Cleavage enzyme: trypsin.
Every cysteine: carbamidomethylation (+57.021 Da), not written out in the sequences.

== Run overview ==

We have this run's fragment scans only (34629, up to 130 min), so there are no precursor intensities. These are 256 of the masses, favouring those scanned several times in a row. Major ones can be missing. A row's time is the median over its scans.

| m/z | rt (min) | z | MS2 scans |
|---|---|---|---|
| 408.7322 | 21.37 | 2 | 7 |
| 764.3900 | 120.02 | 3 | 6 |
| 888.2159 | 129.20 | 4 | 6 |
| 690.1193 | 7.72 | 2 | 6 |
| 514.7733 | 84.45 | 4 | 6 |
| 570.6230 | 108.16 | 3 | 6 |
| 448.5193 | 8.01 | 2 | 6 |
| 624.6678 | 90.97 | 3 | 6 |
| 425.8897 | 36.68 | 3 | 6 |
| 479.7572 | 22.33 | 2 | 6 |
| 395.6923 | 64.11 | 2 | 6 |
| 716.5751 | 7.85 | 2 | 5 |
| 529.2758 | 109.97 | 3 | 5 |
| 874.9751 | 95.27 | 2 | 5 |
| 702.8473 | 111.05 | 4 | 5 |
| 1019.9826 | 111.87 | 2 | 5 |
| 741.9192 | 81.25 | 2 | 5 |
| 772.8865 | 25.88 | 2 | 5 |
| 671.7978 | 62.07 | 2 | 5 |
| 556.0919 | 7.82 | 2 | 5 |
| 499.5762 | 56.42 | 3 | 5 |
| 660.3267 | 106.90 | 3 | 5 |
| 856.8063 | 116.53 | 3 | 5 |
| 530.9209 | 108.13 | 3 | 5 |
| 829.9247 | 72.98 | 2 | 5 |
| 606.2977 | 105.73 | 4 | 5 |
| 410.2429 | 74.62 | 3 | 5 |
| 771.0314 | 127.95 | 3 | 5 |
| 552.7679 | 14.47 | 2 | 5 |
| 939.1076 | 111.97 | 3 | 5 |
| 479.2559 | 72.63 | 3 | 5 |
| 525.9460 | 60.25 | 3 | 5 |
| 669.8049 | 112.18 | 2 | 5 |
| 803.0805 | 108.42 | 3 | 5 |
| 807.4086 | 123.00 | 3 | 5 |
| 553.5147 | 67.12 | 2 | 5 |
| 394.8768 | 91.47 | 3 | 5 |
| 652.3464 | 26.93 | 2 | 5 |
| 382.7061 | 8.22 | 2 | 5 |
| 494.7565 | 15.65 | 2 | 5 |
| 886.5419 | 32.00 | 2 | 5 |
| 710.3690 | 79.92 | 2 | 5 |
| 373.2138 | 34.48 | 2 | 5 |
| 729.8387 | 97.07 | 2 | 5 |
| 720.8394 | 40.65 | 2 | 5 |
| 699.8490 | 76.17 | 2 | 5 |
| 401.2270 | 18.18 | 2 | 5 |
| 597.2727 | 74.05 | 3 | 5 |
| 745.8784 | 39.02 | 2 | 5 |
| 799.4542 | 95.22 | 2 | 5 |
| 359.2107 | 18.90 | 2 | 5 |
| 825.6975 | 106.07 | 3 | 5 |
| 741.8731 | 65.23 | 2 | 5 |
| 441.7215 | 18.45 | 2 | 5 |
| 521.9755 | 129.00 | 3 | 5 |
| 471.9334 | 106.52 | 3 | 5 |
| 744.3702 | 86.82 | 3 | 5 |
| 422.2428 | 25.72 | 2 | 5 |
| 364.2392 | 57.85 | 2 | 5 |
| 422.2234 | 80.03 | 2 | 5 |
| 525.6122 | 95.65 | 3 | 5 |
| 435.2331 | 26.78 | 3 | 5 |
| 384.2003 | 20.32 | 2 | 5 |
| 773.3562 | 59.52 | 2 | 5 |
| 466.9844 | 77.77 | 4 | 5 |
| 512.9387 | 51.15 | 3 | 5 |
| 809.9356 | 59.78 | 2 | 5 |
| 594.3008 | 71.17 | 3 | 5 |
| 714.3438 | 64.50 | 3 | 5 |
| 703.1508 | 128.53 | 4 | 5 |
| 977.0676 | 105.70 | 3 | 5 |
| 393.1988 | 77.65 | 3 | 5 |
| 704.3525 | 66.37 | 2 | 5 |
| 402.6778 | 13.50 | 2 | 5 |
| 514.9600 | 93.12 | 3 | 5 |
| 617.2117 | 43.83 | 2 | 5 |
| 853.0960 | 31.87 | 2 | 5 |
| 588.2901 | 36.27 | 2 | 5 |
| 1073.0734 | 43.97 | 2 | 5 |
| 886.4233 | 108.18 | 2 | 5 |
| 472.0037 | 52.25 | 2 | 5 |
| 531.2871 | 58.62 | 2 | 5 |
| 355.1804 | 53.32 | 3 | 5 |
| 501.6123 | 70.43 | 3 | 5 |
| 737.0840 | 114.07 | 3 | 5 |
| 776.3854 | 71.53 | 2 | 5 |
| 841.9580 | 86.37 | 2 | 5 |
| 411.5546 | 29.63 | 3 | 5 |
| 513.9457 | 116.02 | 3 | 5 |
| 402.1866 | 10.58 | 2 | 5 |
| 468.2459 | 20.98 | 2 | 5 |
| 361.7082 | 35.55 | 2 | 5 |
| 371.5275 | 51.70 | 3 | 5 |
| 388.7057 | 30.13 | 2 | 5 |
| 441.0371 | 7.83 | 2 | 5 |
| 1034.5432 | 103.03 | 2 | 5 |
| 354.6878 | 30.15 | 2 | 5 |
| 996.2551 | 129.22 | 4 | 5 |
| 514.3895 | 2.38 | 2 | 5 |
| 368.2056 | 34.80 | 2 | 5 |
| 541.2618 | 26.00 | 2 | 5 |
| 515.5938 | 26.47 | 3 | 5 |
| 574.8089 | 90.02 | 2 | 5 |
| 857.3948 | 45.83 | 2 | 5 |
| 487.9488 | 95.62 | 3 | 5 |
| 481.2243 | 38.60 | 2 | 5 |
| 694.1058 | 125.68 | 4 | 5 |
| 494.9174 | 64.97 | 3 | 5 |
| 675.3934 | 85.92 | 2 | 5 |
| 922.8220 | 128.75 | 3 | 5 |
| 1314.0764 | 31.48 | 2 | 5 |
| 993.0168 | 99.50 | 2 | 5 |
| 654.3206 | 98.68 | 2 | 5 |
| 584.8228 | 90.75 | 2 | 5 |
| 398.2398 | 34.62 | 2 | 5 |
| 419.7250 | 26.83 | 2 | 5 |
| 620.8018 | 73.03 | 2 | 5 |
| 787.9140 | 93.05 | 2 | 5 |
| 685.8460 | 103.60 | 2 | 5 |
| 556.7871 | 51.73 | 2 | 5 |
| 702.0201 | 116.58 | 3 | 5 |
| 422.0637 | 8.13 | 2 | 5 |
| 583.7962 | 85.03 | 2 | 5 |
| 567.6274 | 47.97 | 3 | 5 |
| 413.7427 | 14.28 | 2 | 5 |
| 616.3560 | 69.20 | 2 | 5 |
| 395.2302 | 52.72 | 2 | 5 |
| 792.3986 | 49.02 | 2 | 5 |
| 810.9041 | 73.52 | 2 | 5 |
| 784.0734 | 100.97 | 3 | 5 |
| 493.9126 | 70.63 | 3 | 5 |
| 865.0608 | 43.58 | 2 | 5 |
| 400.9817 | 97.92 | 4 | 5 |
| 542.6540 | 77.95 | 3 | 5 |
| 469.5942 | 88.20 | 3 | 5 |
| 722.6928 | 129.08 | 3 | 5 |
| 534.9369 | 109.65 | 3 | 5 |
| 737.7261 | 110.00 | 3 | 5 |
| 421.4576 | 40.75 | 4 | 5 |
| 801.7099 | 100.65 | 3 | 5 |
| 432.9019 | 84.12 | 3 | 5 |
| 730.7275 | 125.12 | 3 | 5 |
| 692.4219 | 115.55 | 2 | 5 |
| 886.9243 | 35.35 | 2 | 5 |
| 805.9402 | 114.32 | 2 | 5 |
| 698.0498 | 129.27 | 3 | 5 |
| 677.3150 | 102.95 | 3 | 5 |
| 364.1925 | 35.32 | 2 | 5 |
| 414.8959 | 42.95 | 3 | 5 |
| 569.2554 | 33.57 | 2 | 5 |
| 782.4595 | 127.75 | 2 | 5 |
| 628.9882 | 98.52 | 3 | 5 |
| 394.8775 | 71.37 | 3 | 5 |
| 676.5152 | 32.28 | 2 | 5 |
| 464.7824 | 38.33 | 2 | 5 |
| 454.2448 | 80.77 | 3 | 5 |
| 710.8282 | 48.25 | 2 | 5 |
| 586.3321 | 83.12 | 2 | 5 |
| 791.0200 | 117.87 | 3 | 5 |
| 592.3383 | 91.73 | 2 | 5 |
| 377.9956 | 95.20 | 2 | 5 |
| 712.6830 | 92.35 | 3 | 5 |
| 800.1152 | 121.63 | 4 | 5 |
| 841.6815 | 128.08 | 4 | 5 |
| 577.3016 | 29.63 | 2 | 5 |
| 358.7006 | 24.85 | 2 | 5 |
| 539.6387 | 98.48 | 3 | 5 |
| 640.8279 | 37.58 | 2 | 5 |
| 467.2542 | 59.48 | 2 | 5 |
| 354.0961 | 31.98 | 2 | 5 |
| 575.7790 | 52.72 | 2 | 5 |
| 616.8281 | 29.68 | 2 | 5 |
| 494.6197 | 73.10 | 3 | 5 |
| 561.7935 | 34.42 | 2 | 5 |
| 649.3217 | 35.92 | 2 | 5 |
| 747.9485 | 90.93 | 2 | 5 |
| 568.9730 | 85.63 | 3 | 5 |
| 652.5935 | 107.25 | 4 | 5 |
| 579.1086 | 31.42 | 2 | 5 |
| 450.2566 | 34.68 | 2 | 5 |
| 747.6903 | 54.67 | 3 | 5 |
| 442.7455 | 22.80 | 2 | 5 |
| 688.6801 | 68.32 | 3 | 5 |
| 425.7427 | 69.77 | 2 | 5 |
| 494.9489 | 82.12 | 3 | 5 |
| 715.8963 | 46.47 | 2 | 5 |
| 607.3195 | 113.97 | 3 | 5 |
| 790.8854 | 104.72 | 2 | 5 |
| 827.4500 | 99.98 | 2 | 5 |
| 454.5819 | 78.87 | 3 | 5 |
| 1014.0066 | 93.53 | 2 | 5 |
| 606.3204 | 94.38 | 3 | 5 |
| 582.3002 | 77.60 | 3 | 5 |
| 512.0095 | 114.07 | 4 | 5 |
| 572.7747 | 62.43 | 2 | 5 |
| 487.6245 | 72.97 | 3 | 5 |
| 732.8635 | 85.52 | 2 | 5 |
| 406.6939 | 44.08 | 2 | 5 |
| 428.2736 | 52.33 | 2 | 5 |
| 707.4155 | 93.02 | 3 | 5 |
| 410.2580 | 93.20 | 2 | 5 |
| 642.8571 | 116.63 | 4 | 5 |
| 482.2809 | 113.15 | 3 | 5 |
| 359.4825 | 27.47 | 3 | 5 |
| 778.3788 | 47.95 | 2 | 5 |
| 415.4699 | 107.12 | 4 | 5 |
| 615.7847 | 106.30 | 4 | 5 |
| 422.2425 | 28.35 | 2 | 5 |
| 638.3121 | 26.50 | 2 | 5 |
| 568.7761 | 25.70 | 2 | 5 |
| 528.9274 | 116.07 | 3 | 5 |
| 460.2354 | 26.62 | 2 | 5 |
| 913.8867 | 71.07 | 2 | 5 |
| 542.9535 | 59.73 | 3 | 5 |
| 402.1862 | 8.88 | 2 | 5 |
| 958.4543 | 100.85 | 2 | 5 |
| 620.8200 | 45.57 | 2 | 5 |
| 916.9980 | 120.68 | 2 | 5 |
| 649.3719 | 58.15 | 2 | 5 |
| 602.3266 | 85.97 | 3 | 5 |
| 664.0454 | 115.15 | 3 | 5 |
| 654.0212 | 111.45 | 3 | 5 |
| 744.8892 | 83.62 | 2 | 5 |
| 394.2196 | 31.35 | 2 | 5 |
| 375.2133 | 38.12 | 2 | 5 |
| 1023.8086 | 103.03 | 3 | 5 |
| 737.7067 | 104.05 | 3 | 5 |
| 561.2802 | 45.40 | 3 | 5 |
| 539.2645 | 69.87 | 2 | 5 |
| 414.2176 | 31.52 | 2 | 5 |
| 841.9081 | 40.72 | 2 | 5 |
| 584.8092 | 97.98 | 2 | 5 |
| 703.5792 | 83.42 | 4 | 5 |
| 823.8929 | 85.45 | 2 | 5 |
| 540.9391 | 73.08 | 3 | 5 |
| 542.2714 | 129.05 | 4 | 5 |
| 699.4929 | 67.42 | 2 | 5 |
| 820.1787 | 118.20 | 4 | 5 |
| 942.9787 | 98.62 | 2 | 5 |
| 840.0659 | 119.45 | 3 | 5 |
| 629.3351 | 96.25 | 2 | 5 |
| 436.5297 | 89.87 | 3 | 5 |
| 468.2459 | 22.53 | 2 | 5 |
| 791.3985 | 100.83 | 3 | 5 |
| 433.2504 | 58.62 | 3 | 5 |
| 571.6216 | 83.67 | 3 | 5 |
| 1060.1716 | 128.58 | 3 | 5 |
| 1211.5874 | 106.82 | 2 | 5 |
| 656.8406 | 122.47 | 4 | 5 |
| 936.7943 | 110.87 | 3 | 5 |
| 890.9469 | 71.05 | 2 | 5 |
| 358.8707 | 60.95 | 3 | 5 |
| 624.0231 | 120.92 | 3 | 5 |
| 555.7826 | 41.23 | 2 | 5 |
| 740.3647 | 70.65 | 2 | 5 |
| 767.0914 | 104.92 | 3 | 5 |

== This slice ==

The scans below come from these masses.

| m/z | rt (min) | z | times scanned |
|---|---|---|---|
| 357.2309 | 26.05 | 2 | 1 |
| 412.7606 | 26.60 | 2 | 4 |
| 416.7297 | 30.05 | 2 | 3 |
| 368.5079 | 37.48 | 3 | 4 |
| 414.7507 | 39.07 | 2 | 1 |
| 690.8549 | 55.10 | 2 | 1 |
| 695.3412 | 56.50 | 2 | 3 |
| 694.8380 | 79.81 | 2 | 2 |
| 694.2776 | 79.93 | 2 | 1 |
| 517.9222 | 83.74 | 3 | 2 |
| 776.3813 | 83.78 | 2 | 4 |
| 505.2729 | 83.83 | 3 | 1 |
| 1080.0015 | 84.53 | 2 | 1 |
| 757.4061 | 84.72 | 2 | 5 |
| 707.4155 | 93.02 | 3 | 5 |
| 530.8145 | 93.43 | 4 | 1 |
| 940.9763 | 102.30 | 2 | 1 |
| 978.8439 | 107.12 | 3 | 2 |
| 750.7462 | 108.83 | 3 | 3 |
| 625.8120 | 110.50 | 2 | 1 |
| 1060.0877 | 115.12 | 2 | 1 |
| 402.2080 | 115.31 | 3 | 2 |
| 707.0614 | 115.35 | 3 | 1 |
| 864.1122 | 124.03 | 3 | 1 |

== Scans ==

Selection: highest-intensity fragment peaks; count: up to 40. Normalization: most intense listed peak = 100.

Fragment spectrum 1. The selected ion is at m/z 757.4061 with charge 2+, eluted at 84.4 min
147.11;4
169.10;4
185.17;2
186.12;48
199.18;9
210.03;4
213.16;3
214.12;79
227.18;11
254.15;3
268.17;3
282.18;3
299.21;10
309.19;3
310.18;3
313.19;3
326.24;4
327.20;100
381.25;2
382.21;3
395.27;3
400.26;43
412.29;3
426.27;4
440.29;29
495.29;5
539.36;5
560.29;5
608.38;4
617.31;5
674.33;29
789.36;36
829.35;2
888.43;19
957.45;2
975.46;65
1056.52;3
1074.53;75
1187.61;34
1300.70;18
Fragment matches: {"147.11": "y1 +K", "400.26": "y4 +PGV", "560.29": "y5 +C", "617.31": "y6 +G", "674.33": "y7 +G", "789.36": "y8 +D", "888.43": "y9 +V", "975.46": "y10 +S", "1074.53": "y11 +V", "1187.61": "y12 +I", "1300.70": "y13 +L", "214.12": "b2 +NV", "327.20": "b3 +L", "440.29": "b4 +I", "539.36": "b5 +V", "957.45": "y10-H2O", "1056.52": "y11-H2O", "309.19": "b3-H2O", "310.18": "b3-NH3", "608.38": "b6-H2O", "186.12": "a2", "299.21": "a3", "412.29": "a4", "185.17": "int. VL-CO", "199.18": "int. LI-CO", "213.16": "int. VL", "227.18": "int. LI", "254.15": "int. PGV", "326.24": "int. VLI"}
Likeliest peptide: NVLIVSVDGGCPGVK 0.99

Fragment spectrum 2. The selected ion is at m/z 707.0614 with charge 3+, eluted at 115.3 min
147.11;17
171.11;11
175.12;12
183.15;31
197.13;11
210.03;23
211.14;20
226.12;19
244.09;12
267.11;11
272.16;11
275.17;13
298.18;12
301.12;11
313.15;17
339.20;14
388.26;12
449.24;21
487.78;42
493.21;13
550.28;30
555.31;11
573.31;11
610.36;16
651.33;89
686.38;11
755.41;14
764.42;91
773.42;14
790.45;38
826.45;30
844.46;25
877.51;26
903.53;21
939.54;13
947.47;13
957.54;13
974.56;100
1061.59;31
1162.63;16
Fragment matches: {"147.11": "y1 +K", "275.17": "y3 +GA", "449.24": "y5 +SS", "550.28": "y6 +T", "651.33": "y7 +T", "764.42": "y8 +L", "877.51": "y9 +L", "974.56": "y10 +P", "487.78": "y10^2", "1061.59": "y11 +S", "1162.63": "y12 +T", "755.41": "y15^2 +YAL", "171.11": "b2 +LG", "272.16": "b3 +T", "610.36": "b6 +PQL", "773.42": "b7 +Y", "844.46": "b8 +A", "957.54": "b9 +L", "573.31": "y12-NH3^2", "826.45": "b8-H2O", "939.54": "b9-H2O", "183.15": "int. PL-CO", "211.14": "int. PL", "226.12": "int. PQ", "298.18": "int. SPL", "339.20": "int. PQL", "686.38": "int. PQLYAL"}
Likeliest peptide: LGTPQLYALTSPLLTTSSGAK 0.99

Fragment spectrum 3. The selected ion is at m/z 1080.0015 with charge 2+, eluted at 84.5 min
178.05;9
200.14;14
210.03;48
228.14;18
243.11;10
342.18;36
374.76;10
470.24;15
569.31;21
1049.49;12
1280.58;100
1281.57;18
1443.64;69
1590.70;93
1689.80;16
Fragment matches: {"1049.49": "y10", "1280.58": "y13 +GSS", "1443.64": "y14 +Y", "1590.70": "y15 +F", "228.14": "b2 +NI", "342.18": "b3 +N", "470.24": "b4 +Q", "569.31": "b5 +V", "200.14": "a2", "243.11": "int. NQ"}
Likeliest peptide: NINQVFYGSSGSESNDTALR 0.90

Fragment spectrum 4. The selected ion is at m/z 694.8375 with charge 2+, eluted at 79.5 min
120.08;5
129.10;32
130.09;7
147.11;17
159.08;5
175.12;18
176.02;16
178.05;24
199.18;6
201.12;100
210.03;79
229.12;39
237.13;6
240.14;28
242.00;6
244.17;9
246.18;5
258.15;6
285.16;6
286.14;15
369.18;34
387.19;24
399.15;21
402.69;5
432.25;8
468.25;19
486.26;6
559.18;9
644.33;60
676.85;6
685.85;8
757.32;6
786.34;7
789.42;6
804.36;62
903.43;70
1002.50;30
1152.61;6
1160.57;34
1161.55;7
Fragment matches: {"147.11": "y1 +K", "246.18": "y2 +V", "432.25": "y4 +AD", "644.33": "y6 +PD", "804.36": "y7 +C", "402.69": "y7^2", "903.43": "y8 +V", "1002.50": "y9 +V", "1160.57": "y11 +GT", "229.12": "b2 +DI", "286.14": "b3 +G", "387.19": "b4 +T", "486.26": "b5 +V", "129.10": "y1-H2O", "130.09": "y1-NH3", "786.34": "y7-H2O", "369.18": "b4-H2O", "468.25": "b5-H2O", "201.12": "a2", "258.15": "a3", "685.85": "precursor-H2O^2", "159.08": "int. GT", "399.15": "int. PDAD"}
Likeliest peptide: DIGTVVCPDADVK 0.99

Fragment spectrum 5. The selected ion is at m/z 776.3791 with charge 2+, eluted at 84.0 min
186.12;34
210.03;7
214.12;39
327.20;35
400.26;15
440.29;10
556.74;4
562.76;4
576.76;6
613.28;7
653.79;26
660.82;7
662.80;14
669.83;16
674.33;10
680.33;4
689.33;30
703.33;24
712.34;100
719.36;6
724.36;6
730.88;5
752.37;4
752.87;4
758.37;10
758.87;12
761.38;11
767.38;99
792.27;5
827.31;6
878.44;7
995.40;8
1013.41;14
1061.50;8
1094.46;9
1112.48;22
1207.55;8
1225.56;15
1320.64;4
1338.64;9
Relative to scan 1, the neutral mass is about 37.95 Da heavier. Shared peaks include scan 1's b2, b3, b4, y4 and y7. Moved by the same mass: that scan's y8 to 827.31, y10 to 1013.41, y11 to 1112.48, y12 to 1225.56, y13 to 1338.64.
Fragment matches: {"400.26": "y4", "674.33": "y7 +GGC", "827.31": "y8 +D[+37.9469]", "1013.41": "y10 +SV", "1112.48": "y11 +V", "556.74": "y11^2", "1225.56": "y12 +I", "613.28": "y12^2", "1338.64": "y13 +L", "669.83": "y13^2", "719.36": "y14^2 +V", "214.12": "b2 +NV", "327.20": "b3 +L", "440.29": "b4 +I", "878.44": "b8", "995.40": "y10-H2O", "1094.46": "y11-H2O", "1207.55": "y12-H2O", "1320.64": "y13-H2O", "660.82": "y13-H2O^2", "186.12": "a2", "767.38": "precursor-H2O^2"}
Likeliest peptide: NVLIVSVDGGCPGVK plus a calcium ion in place of two protons (+37.947 Da), site not determined 0.90

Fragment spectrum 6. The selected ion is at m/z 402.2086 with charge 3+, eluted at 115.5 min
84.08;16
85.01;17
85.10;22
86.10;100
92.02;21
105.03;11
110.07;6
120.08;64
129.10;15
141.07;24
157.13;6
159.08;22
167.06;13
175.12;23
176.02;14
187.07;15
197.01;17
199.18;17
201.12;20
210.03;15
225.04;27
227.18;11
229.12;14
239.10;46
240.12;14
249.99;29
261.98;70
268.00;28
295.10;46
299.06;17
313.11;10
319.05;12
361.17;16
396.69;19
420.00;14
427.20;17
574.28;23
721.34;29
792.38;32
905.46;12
Fragment matches: {"175.12": "y1 +R", "427.20": "y3 +HD", "574.28": "y4 +F", "721.34": "y5 +F", "361.17": "y5^2", "792.38": "y6 +A", "396.69": "y6^2", "905.46": "y7 +L", "187.07": "b2 +AD", "159.08": "a2", "86.10": "imm. L/I", "110.07": "imm. H", "120.08": "imm. F"}
Likeliest peptide: ADLLAFFHDR 0.75; ADLIAFFHDR 0.20
The I/L forms fit the peaks equally well.

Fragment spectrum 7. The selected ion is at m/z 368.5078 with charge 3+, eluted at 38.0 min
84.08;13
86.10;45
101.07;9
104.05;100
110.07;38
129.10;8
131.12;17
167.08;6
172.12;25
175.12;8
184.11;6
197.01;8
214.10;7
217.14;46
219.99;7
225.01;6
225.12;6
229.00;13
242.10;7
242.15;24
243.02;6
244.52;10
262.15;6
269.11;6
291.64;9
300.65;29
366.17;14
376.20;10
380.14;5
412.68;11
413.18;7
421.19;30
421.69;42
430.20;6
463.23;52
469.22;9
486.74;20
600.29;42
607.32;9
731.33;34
Fragment matches: {"175.12": "y1 +R", "262.15": "y2 +S", "376.20": "y3 +N", "463.23": "y4 +S", "600.29": "y5 +H", "300.65": "y5^2", "731.33": "y6 +M", "366.17": "y6^2", "430.20": "y7^2 +Q", "486.74": "y8^2 +L", "421.69": "b7^2", "291.64": "y5-H2O^2", "421.19": "y7-H2O^2", "412.68": "b7-H2O^2", "413.18": "b7-NH3^2", "217.14": "a2", "242.15": "int. LQ", "269.11": "int. MH", "86.10": "imm. L/I", "101.07": "imm. Q", "104.05": "imm. M", "110.07": "imm. H"}
Likeliest peptide: MLQMHSNSR 0.99

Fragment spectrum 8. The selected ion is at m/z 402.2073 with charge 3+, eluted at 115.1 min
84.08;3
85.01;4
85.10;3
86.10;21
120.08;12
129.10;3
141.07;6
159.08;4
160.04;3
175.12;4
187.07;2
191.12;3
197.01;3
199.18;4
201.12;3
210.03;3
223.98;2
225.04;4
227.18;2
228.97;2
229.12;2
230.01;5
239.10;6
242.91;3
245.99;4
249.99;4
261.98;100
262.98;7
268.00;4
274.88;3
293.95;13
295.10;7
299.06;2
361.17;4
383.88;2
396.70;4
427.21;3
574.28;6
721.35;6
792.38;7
Fragment matches: {"175.12": "y1 +R", "427.21": "y3 +HD", "574.28": "y4 +F", "721.35": "y5 +F", "361.17": "y5^2", "792.38": "y6 +A", "396.70": "y6^2", "187.07": "b2 +AD", "159.08": "a2", "86.10": "imm. L/I", "120.08": "imm. F"}
Likeliest peptide: ADLLAFFHDR 0.75; ADLIAFFHDR 0.20
The I/L forms fit the peaks equally well.

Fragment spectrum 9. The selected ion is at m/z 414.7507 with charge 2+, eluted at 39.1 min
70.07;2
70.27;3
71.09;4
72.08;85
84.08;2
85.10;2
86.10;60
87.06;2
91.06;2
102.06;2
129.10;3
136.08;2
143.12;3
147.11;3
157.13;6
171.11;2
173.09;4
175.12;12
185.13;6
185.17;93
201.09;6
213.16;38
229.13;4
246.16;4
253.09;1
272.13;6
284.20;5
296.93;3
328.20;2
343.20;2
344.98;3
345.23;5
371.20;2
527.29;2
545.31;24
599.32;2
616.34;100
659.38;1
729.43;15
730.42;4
Fragment matches: {"175.12": "y1 +R", "246.16": "y2 +A", "345.23": "y3 +V", "545.31": "y5 +EA", "616.34": "y6 +A", "729.43": "y7 +L", "213.16": "b2 +VL", "284.20": "b3 +A", "229.13": "y2-NH3", "328.20": "y3-NH3", "527.29": "y5-H2O", "599.32": "y6-NH3", "185.17": "a2", "143.12": "int. AV-CO", "157.13": "int. LA-CO", "171.11": "int. AV", "173.09": "int. AE-CO", "185.13": "int. LA", "201.09": "int. AE", "272.13": "int. AEA", "371.20": "int. AEAV", "72.08": "imm. V", "86.10": "imm. L/I", "102.06": "imm. E"}
Likeliest peptide: VLAEAVAR 0.90

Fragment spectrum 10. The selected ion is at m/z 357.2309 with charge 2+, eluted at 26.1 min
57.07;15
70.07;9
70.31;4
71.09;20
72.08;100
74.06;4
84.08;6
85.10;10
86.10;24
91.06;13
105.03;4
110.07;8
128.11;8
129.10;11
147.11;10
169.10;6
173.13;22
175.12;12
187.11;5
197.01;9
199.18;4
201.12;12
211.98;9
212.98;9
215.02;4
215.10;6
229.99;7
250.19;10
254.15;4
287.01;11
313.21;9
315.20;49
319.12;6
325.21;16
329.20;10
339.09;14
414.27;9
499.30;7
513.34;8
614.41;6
Fragment matches: {"147.11": "y1 +K", "315.20": "y3 +PA", "414.27": "y4 +V", "513.34": "y5 +V", "201.12": "b2 +VT", "129.10": "y1-H2O", "173.13": "a2", "169.10": "int. PA", "70.07": "imm. P", "72.08": "imm. V", "74.06": "imm. T", "84.08": "imm. K-NH3"}
Likeliest peptide: VTVVPAK 0.95

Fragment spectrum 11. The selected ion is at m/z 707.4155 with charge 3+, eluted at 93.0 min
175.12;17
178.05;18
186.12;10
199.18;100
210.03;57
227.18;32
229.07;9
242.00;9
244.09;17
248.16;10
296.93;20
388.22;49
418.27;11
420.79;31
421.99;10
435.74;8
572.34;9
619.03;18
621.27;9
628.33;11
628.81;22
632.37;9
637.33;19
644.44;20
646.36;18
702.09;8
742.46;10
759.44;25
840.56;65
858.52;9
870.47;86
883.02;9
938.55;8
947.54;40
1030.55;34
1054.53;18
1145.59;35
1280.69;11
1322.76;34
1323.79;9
Fragment matches: {"248.16": "y2 +TK", "418.27": "y4 +GI", "644.44": "y6 +LL", "840.56": "y8 +PV", "420.79": "y8^2", "1322.76": "y13", "883.02": "y17^2", "947.54": "y18^2 +E", "227.18": "b2 +LI", "1280.69": "b12", "938.55": "y18-H2O^2", "199.18": "a2"}
Likeliest peptide: LIEEGKKPAEGQPVLLGITK 0.90

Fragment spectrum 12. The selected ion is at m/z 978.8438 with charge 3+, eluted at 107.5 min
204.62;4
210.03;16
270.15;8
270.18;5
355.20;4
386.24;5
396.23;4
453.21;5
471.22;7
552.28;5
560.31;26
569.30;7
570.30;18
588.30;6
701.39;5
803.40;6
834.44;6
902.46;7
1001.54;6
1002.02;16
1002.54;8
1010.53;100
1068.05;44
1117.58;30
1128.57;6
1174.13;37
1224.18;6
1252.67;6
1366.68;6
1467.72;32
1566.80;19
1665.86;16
Fragment matches: {"560.31": "y5", "803.40": "y7 +QD", "902.46": "y8 +V", "1001.54": "y9 +V", "1366.68": "y12 +NNH", "1467.72": "y13 +T", "1566.80": "y14 +V", "1665.86": "y15 +V", "1010.53": "y19^2", "1068.05": "y20^2 +D", "1117.58": "y21^2 +V", "1174.13": "y22^2 +L", "588.30": "b7", "701.39": "b8 +L", "1002.02": "y19-NH3^2", "270.15": "b3-H2O", "471.22": "b6-H2O", "570.30": "b7-H2O", "270.18": "int. GVL", "355.20": "int. PSGI"}
Likeliest peptide: SSLGSGVLVDPSGIVVTNNHVVQDADQVK 0.90

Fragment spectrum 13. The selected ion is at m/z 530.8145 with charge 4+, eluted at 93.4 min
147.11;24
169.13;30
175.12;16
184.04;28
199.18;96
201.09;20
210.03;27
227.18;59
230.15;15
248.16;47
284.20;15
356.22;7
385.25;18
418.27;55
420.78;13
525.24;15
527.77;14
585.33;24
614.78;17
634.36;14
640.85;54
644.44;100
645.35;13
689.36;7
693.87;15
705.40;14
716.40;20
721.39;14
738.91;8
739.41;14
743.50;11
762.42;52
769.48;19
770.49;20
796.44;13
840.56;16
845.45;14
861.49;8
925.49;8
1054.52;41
The same neutral mass as scan 11, at another charge and at about the same time. Shared peaks include scan 11's b2, y2, y4, y6, y8 and y8^2.
Fragment matches: {"147.11": "y1 +K", "248.16": "y2 +T", "418.27": "y4 +GI", "644.44": "y6 +LL", "743.50": "y7 +V", "840.56": "y8 +P", "420.78": "y8^2", "227.18": "b2 +LI", "356.22": "b3 +E", "640.85": "b12^2", "738.91": "b14^2 +PV", "230.15": "y2-H2O", "199.18": "a2", "201.09": "int. AE", "284.20": "int. LLG", "385.25": "int. LGIT"}
Likeliest peptide: LIEEGKKPAEGQPVLLGITK 0.90

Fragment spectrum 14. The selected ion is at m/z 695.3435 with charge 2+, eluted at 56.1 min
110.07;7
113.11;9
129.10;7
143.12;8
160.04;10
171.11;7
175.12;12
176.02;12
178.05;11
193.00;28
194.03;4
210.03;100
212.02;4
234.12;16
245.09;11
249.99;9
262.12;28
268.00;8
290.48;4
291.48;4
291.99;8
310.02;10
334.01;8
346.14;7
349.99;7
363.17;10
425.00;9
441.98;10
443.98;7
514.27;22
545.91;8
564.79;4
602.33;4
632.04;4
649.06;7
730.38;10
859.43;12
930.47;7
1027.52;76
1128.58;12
Fragment matches: {"175.12": "y1 +R", "602.33": "y5", "730.38": "y6 +Q", "859.43": "y7 +E", "930.47": "y8 +A", "1027.52": "y9 +P", "514.27": "y9^2", "564.79": "y10^2 +T", "262.12": "b2 +NF", "363.17": "b3 +T", "245.09": "b2-NH3", "346.14": "b3-NH3", "234.12": "a2"}
Likeliest peptide: NFTPAEQAEQVR 0.99

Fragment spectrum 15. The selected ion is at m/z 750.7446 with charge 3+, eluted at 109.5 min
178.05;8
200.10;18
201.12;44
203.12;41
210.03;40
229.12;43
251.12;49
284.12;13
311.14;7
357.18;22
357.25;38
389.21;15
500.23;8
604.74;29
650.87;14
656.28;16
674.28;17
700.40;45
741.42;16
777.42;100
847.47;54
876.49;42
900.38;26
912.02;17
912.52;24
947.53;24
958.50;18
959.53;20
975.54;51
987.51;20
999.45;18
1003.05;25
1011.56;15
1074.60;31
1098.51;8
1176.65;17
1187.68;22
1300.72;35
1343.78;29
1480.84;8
Fragment matches: {"357.25": "y3 +PLK", "700.40": "y7", "847.47": "y8 +F", "975.54": "y9 +Q", "1074.60": "y10 +V", "1187.68": "y11 +I", "1343.78": "y13 +GV", "1480.84": "y14 +H", "876.49": "y17^2 +GTL", "912.02": "y18^2 +A", "947.53": "y19^2 +A", "1011.56": "y20^2 +Q", "229.12": "b2 +VE", "357.18": "b3 +Q", "1176.65": "b12", "958.50": "y9-NH3", "1003.05": "y20-NH3^2", "987.51": "b20-NH3^2", "201.12": "a2", "200.10": "int. QA", "912.52": "y18^2 iso1"}
Likeliest peptide: VEQAAGTLHGVIVQFGGQTPLK 0.99

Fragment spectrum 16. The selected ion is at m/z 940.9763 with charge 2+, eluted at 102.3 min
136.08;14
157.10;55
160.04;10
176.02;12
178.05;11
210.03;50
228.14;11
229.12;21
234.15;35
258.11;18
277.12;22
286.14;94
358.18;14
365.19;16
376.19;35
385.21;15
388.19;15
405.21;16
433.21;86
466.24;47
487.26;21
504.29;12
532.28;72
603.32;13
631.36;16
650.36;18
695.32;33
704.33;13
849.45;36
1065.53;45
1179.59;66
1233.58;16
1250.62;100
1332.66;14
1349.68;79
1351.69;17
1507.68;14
Fragment matches: {"234.15": "y2 +SK", "365.19": "y3 +M", "466.24": "y4 +T", "650.36": "y6 +AL", "849.45": "y8 +AQ", "1065.53": "y10 +TD", "1179.59": "y11 +N", "1250.62": "y12 +A", "1349.68": "y13 +V", "157.10": "b2 +GV", "286.14": "b3 +E", "433.21": "b4 +F", "532.28": "b5 +V", "631.36": "b6 +V", "1233.58": "y12-NH3", "1332.66": "y13-NH3", "405.21": "a4", "504.29": "a5", "229.12": "int. VE", "277.12": "int. EF", "358.18": "int. VEF-H2O", "376.19": "int. VEF"}
Likeliest peptide: GVEFVVANTDAQALTMSK 0.99

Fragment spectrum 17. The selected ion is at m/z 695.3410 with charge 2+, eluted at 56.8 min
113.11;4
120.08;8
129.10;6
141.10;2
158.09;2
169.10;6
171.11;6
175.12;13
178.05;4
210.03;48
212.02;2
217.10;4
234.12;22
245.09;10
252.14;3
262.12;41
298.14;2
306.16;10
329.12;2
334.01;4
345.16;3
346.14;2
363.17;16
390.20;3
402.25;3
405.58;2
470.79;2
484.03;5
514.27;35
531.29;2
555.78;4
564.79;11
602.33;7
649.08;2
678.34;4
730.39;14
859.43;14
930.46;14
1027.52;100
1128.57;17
Same precursor as scan 14. Recurring here: that scan's y1, y5, y6, y7, y8, y9, y9^2 and y10^2.
Fragment matches: {"175.12": "y1 +R", "402.25": "y3 +QV", "531.29": "y4 +E", "602.33": "y5 +A", "730.39": "y6 +Q", "859.43": "y7 +E", "930.46": "y8 +A", "1027.52": "y9 +P", "514.27": "y9^2", "1128.57": "y10 +T", "564.79": "y10^2", "262.12": "b2 +NF", "363.17": "b3 +T", "158.09": "y1-NH3", "555.78": "y10-H2O^2", "245.09": "b2-NH3", "345.16": "b3-H2O", "346.14": "b3-NH3", "234.12": "a2", "141.10": "int. PA-CO", "169.10": "int. PA", "298.14": "int. PAE", "120.08": "imm. F"}
Likeliest peptide: NFTPAEQAEQVR 0.99

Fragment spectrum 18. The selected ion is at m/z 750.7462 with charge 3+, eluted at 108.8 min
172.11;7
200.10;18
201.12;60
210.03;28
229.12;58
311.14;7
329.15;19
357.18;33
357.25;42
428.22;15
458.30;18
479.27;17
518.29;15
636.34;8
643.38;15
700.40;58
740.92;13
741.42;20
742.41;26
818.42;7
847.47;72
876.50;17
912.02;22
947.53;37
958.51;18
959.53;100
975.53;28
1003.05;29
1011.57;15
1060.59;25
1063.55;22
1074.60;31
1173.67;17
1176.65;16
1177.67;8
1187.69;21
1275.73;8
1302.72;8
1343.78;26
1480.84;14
The same precursor as scan 15. Recurring here: scan 15's y10, y11, y13, y14, y17^2, y18^2, y19^2 and y20^2.
Fragment matches: {"357.25": "y3 +PLK", "458.30": "y4 +T", "643.38": "y6 +GQ", "700.40": "y7 +G", "847.47": "y8 +F", "975.53": "y9 +Q", "1074.60": "y10 +V", "1187.69": "y11 +I", "1343.78": "y13 +GV", "1480.84": "y14 +H", "740.92": "y14^2", "876.50": "y17^2 +GTL", "912.02": "y18^2 +A", "947.53": "y19^2 +A", "1011.57": "y20^2 +Q", "229.12": "b2 +VE", "357.18": "b3 +Q", "428.22": "b4 +A", "1063.55": "b11", "1176.65": "b12 +I", "958.51": "y9-NH3", "479.27": "y9-H2O^2", "1003.05": "y20-NH3^2", "201.12": "a2", "172.11": "int. QA-CO", "200.10": "int. QA", "311.14": "int. EQA-H2O", "329.15": "int. EQA", "741.42": "y14^2 iso1"}
Likeliest peptide: VEQAAGTLHGVIVQFGGQTPLK 0.99

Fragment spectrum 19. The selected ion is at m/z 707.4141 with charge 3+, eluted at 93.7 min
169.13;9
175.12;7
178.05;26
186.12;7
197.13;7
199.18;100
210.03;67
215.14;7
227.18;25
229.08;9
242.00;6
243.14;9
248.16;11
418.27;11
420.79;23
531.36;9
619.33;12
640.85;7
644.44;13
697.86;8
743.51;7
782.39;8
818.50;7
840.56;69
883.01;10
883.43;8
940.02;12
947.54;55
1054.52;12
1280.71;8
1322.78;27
The same precursor as scan 11. The peaks in common include scan 11's y2, y4, y6, y8, y8^2, y13, y17^2 and y18^2.
Fragment matches: {"248.16": "y2 +TK", "418.27": "y4 +GI", "531.36": "y5 +L", "644.44": "y6 +L", "743.51": "y7 +V", "840.56": "y8 +P", "420.79": "y8^2", "1322.78": "y13", "818.50": "y16^2 +GKK", "883.01": "y17^2 +E", "947.54": "y18^2 +E", "227.18": "b2 +LI", "1280.71": "b12", "640.85": "b12^2", "199.18": "a2", "169.13": "int. PV-CO", "186.12": "int. GK", "197.13": "int. PV", "215.14": "int. IT", "243.14": "int. IE"}
Likeliest peptide: LIEEGKKPAEGQPVLLGITK 0.99

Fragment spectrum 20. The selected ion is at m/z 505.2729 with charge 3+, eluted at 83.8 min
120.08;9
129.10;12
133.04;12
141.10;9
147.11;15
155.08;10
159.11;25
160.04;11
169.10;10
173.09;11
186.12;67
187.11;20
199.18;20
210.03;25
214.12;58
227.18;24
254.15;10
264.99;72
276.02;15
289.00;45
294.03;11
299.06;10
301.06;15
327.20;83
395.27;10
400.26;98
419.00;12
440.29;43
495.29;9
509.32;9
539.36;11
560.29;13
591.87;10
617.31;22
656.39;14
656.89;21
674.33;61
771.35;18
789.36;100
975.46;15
Same neutral mass as scan 1, at another charge. Recurring here: that scan's b5, y1, y4, y5, y6, y7, y8 and y10.
Fragment matches: {"147.11": "y1 +K", "400.26": "y4 +PGV", "560.29": "y5 +C", "617.31": "y6 +G", "674.33": "y7 +G", "789.36": "y8 +D", "975.46": "y10 +SV", "214.12": "b2 +NV", "327.20": "b3 +L", "440.29": "b4 +I", "539.36": "b5 +V", "129.10": "y1-H2O", "771.35": "y8-H2O", "186.12": "a2", "155.08": "int. PG", "159.11": "int. VS-CO", "169.10": "int. VS-H2O", "187.11": "int. VS", "199.18": "int. LI-CO", "227.18": "int. LI", "254.15": "int. PGV", "133.04": "imm. C(cam)"}
Likeliest peptide: NVLIVSVDGGCPGVK 0.99

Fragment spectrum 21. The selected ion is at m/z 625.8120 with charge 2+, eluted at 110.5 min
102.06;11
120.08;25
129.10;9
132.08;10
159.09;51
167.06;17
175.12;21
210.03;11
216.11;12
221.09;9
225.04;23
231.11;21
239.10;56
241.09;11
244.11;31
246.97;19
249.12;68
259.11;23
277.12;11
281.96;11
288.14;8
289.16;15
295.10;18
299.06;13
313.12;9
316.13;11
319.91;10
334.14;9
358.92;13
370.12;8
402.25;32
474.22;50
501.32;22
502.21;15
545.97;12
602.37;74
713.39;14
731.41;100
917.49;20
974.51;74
Fragment matches: {"175.12": "y1 +R", "289.16": "y2 +N", "402.25": "y3 +L", "501.32": "y4 +V", "602.37": "y5 +T", "731.41": "y6 +E", "917.49": "y7 +W", "974.51": "y8 +G", "277.12": "b2 +EF", "334.14": "b3 +G", "713.39": "y6-H2O", "259.11": "b2-H2O", "316.13": "b3-H2O", "502.21": "b4-H2O", "102.06": "a1", "249.12": "a2", "216.11": "int. GW-CO", "244.11": "int. GW", "120.08": "imm. F", "159.09": "imm. W"}
Likeliest peptide: EFGWETVLNR 0.99

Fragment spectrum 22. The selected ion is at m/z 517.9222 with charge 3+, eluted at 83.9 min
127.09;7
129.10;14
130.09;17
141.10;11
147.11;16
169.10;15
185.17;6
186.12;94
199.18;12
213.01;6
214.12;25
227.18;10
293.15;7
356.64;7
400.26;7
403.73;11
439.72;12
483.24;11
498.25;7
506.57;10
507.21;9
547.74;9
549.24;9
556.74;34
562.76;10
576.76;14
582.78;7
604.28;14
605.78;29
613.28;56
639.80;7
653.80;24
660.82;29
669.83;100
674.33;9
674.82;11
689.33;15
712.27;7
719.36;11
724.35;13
Same neutral mass as scan 5, in a different charge state and at about the same time. Shared peaks include that scan's b2, y4, y7, y11^2, y12^2, y13^2 and y14^2.
Fragment matches: {"147.11": "y1 +K", "400.26": "y4 +PGV", "674.33": "y7 +GGC", "507.21": "y10^2 +SVD[+37.9469]", "556.74": "y11^2 +V", "613.28": "y12^2 +I", "669.83": "y13^2 +L", "719.36": "y14^2 +V", "214.12": "b2 +NV", "129.10": "y1-H2O", "130.09": "y1-NH3", "547.74": "y11-H2O^2", "604.28": "y12-H2O^2", "660.82": "y13-H2O^2", "186.12": "a2", "199.18": "int. LI-CO", "227.18": "int. LI"}
Likeliest peptide: NVLIVSVDGGCPGVK with a calcium ion in place of two protons (+37.947 Da); the site is not settled 0.90

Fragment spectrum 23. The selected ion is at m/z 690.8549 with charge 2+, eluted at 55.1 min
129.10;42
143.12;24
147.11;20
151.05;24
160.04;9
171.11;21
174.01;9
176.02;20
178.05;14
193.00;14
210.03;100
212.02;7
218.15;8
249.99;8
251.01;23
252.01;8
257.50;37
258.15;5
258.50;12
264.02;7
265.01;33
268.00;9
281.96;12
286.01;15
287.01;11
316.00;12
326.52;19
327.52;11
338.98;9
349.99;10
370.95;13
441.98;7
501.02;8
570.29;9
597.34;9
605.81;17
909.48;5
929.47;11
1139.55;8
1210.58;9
Fragment matches: {"147.11": "y1 +K", "218.15": "y2 +A", "909.48": "y8", "1139.55": "y10 +TE", "570.29": "y10^2", "605.81": "y11^2 +A", "171.11": "b2 +GI", "129.10": "y1-H2O", "143.12": "a2"}
Likeliest peptide: GIATEDKTFEAAK 0.90

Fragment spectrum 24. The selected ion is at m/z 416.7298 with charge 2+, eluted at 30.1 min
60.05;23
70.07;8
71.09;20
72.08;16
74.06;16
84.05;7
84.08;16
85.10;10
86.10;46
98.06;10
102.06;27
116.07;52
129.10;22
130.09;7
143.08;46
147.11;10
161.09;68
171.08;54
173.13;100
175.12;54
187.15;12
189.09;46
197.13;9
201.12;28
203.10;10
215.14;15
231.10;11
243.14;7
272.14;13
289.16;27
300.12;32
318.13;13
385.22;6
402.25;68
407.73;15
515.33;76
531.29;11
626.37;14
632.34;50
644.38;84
Fragment matches: {"175.12": "y1 +R", "289.16": "y2 +N", "402.25": "y3 +I", "515.33": "y4 +I", "644.38": "y5 +E", "189.09": "b2 +ST", "318.13": "b3 +E", "272.14": "y2-NH3", "385.22": "y3-NH3", "626.37": "y5-H2O", "171.08": "b2-H2O", "300.12": "b3-H2O", "60.05": "a1", "161.09": "a2", "407.73": "precursor-H2O^2", "203.10": "int. TE-CO", "215.14": "int. EI-CO", "231.10": "int. TE", "243.14": "int. EI", "74.06": "imm. T", "84.05": "imm. E-H2O", "86.10": "imm. L/I", "102.06": "imm. E"}
Likeliest peptide: STEIINR 0.70; TSEILNR 0.15
More than one sequence is compatible with the scan.

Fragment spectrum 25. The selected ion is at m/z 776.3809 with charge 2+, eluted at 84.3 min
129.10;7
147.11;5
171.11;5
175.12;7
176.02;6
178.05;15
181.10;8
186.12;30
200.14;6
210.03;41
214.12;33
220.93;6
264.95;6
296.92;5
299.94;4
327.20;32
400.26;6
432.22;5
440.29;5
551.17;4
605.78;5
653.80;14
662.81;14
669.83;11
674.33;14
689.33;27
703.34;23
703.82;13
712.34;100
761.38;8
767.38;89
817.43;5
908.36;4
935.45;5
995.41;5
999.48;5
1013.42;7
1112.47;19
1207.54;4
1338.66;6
Same neutral mass as scan 22, in a different charge state and at about the same time. The peaks in common include scan 22's b2, y1, y4, y7 and y13^2.
Fragment matches: {"147.11": "y1 +K", "400.26": "y4 +PGV", "674.33": "y7 +GGC", "1013.42": "y10 +SVD[+37.9469]", "1112.47": "y11 +V", "1338.66": "y13 +LI", "669.83": "y13^2", "214.12": "b2 +NV", "327.20": "b3 +L", "440.29": "b4 +I", "935.45": "b9", "129.10": "y1-H2O", "908.36": "y9-H2O", "995.41": "y10-H2O", "1207.54": "y12-H2O", "186.12": "a2", "767.38": "precursor-H2O^2"}
Likeliest peptide: NVLIVSVDGGCPGVK, carrying a calcium ion in place of two protons (+37.947 Da) at an undetermined site 0.90

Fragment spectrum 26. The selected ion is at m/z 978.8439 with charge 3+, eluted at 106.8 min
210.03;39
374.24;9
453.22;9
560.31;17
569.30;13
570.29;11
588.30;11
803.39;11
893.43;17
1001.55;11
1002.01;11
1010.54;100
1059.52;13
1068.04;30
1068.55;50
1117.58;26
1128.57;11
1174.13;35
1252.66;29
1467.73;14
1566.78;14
The same precursor as scan 12. Recurring here: that scan's y7, y9, y13, y14, y19^2, y20^2, y21^2 and y22^2.
Fragment matches: {"374.24": "y3 +QVK", "560.31": "y5 +AD", "803.39": "y7 +QD", "1001.55": "y9 +VV", "1467.73": "y13", "1566.78": "y14 +V", "1010.54": "y19^2", "1068.04": "y20^2 +D", "1117.58": "y21^2 +V", "1174.13": "y22^2 +L", "588.30": "b7", "1002.01": "y19-NH3^2", "1059.52": "y20-NH3^2", "570.29": "b7-H2O", "1068.55": "y20^2 iso1"}
Likeliest peptide: SSLGSGVLVDPSGIVVTNNHVVQDADQVK 0.90

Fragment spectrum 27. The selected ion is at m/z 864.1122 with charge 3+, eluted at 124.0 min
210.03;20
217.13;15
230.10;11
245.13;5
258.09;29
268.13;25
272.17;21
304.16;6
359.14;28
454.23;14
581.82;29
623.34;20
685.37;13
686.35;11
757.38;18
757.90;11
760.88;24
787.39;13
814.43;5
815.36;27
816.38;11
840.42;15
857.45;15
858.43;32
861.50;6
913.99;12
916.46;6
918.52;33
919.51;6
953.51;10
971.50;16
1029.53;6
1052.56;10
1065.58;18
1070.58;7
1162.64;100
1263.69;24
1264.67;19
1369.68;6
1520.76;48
Fragment matches: {"304.16": "y2 +ER", "861.50": "y7", "918.52": "y8 +G", "1065.58": "y9 +F", "1162.64": "y10 +P", "581.82": "y10^2", "1263.69": "y11 +T", "1520.76": "y13 +PC", "760.88": "y13^2", "686.35": "b7", "787.39": "b8 +T", "858.43": "b9 +A", "971.50": "b10 +L", "1070.58": "b11 +V", "623.34": "y11-H2O^2", "454.23": "b5-H2O", "840.42": "b9-H2O", "953.51": "b10-H2O", "1052.56": "b11-H2O", "217.13": "int. PF-CO", "230.10": "int. PC-CO", "245.13": "int. PF", "258.09": "int. PC", "359.14": "int. PCT"}
Likeliest peptide: LATGEVDTALVPCTPFGSMLLIER 0.90

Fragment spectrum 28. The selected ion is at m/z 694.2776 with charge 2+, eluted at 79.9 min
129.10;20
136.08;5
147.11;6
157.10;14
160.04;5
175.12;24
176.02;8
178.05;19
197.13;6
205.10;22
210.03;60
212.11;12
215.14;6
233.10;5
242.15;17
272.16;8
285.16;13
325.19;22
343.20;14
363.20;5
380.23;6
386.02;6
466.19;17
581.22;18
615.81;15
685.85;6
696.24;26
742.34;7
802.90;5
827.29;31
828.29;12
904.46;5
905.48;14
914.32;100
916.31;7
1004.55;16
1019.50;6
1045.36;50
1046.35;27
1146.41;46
Fragment matches: {"175.12": "y1 +R", "466.19": "y3 +CM", "581.22": "y4 +D", "696.24": "y5 +D", "827.29": "y6 +M", "914.32": "y7 +S", "1045.36": "y8 +M", "1146.41": "y9 +T", "242.15": "b3 +AGL", "343.20": "b4 +T", "325.19": "b4-H2O", "197.13": "int. LT-H2O", "205.10": "int. TM-CO", "215.14": "int. LT", "233.10": "int. TM", "272.16": "int. GLT"}
Likeliest peptide: AGLTMSMDDCMR 0.99

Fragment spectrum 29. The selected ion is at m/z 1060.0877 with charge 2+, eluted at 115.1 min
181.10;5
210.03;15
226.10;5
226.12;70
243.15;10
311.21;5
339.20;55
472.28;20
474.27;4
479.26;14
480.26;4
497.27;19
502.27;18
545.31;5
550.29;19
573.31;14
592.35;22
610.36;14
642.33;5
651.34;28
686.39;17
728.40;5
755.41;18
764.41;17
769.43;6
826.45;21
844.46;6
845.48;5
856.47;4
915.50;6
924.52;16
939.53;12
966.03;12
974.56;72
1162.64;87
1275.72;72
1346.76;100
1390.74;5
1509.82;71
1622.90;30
Same neutral mass as scan 2, at another charge and at about the same time. Recurring here: scan 2's b6, b8, y6, y7, y8, y10, y12 and y15^2.
Fragment matches: {"550.29": "y6", "651.34": "y7 +T", "764.41": "y8 +L", "974.56": "y10 +PL", "1162.64": "y12 +TS", "1275.72": "y13 +L", "1346.76": "y14 +A", "1509.82": "y15 +Y", "755.41": "y15^2", "1622.90": "y16 +L", "924.52": "y18^2 +PQ", "497.27": "b5", "610.36": "b6 +L", "844.46": "b8 +YA", "573.31": "y12-NH3^2", "915.50": "y18-H2O^2", "966.03": "y19-H2O^2", "479.26": "b5-H2O", "592.35": "b6-H2O", "826.45": "b8-H2O", "939.53": "b9-H2O", "226.12": "int. PQ", "339.20": "int. PQL", "502.27": "int. PQLY", "686.39": "int. PQLYAL"}
Likeliest peptide: LGTPQLYALTSPLLTTSSGAK 0.99

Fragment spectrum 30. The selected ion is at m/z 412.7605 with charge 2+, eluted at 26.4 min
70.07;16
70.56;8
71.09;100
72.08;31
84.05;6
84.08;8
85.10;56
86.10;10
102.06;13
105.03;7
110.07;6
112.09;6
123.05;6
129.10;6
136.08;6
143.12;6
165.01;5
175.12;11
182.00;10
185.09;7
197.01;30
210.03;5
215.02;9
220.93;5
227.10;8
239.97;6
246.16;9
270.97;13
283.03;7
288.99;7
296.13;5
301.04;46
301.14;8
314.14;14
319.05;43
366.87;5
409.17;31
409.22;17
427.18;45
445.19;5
Fragment matches: -
Likeliest peptide: unassigned

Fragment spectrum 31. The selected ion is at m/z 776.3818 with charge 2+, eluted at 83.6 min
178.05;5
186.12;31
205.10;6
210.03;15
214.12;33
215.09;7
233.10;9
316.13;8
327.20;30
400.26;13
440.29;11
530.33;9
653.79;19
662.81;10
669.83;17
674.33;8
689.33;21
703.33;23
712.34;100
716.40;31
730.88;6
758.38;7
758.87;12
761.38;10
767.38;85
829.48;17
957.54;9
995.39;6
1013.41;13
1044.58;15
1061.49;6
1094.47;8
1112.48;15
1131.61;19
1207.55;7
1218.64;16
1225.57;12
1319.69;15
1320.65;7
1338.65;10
Fragment matches: {"530.33": "y4", "716.40": "y6 +GE", "829.48": "y7 +L", "957.54": "y8 +Q", "1044.58": "y9 +S", "1131.61": "y10 +S", "1218.64": "y11 +S", "1319.69": "y12 +T", "233.10": "b2 +MT", "215.09": "b2-H2O", "316.13": "b3-H2O", "205.10": "a2", "767.38": "precursor-H2O^2"}
Likeliest peptide: MTTSSSQLGELIER 0.90

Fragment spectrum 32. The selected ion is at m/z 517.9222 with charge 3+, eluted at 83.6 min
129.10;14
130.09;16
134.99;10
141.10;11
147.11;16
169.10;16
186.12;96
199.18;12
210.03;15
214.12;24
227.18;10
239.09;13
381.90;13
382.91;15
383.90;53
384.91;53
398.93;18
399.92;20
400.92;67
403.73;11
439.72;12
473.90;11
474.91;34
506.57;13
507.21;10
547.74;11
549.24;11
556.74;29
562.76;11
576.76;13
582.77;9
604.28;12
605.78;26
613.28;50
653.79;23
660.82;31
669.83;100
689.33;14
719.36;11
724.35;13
Fragment matches: {"147.11": "y1 +K", "507.21": "y10^2", "556.74": "y11^2 +V", "613.28": "y12^2 +I", "669.83": "y13^2 +L", "719.36": "y14^2 +V", "214.12": "b2 +NV", "129.10": "y1-H2O", "130.09": "y1-NH3", "547.74": "y11-H2O^2", "604.28": "y12-H2O^2", "660.82": "y13-H2O^2", "186.12": "a2", "199.18": "int. LI-CO", "227.18": "int. LI"}
Likeliest peptide: NVLIVSVDGGCPGVK and a calcium ion in place of two protons (+37.947 Da), position not fixed by the fragments 0.40

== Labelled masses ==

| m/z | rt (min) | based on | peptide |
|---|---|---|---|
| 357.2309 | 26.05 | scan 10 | VTVVPAK |
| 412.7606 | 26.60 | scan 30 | unknown |
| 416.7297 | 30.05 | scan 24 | STEIINR (uncertain) |
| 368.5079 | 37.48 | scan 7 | MLQMHSNSR |
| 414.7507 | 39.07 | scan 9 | VLAEAVAR |
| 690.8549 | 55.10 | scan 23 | GIATEDKTFEAAK |
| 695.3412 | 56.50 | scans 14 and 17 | NFTPAEQAEQVR |
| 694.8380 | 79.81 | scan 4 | DIGTVVCPDADVK |
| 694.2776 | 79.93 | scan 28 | AGLTMSMDDCMR |
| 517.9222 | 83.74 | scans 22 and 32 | NVLIVSVDGGCPGVK with a calcium ion in place of two protons (+37.947 Da); the site is not settled |
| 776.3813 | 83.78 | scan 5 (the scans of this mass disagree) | NVLIVSVDGGCPGVK with a calcium ion in place of two protons (+37.947 Da); the site is not settled |
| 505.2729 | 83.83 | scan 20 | NVLIVSVDGGCPGVK |
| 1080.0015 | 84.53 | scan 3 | NINQVFYGSSGSESNDTALR |
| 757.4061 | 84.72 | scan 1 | NVLIVSVDGGCPGVK |
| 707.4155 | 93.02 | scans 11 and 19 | LIEEGKKPAEGQPVLLGITK |
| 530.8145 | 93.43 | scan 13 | LIEEGKKPAEGQPVLLGITK |
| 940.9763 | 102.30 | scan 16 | GVEFVVANTDAQALTMSK |
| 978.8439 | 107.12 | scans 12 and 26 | SSLGSGVLVDPSGIVVTNNHVVQDADQVK |
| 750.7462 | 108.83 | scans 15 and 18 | VEQAAGTLHGVIVQFGGQTPLK |
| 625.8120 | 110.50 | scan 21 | EFGWETVLNR |
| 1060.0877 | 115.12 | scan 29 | LGTPQLYALTSPLLTTSSGAK |
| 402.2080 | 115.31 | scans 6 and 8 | ADLLAFFHDR (I or L uncertain) |
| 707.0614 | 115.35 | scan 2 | LGTPQLYALTSPLLTTSSGAK |
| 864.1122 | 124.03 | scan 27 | LATGEVDTALVPCTPFGSMLLIER |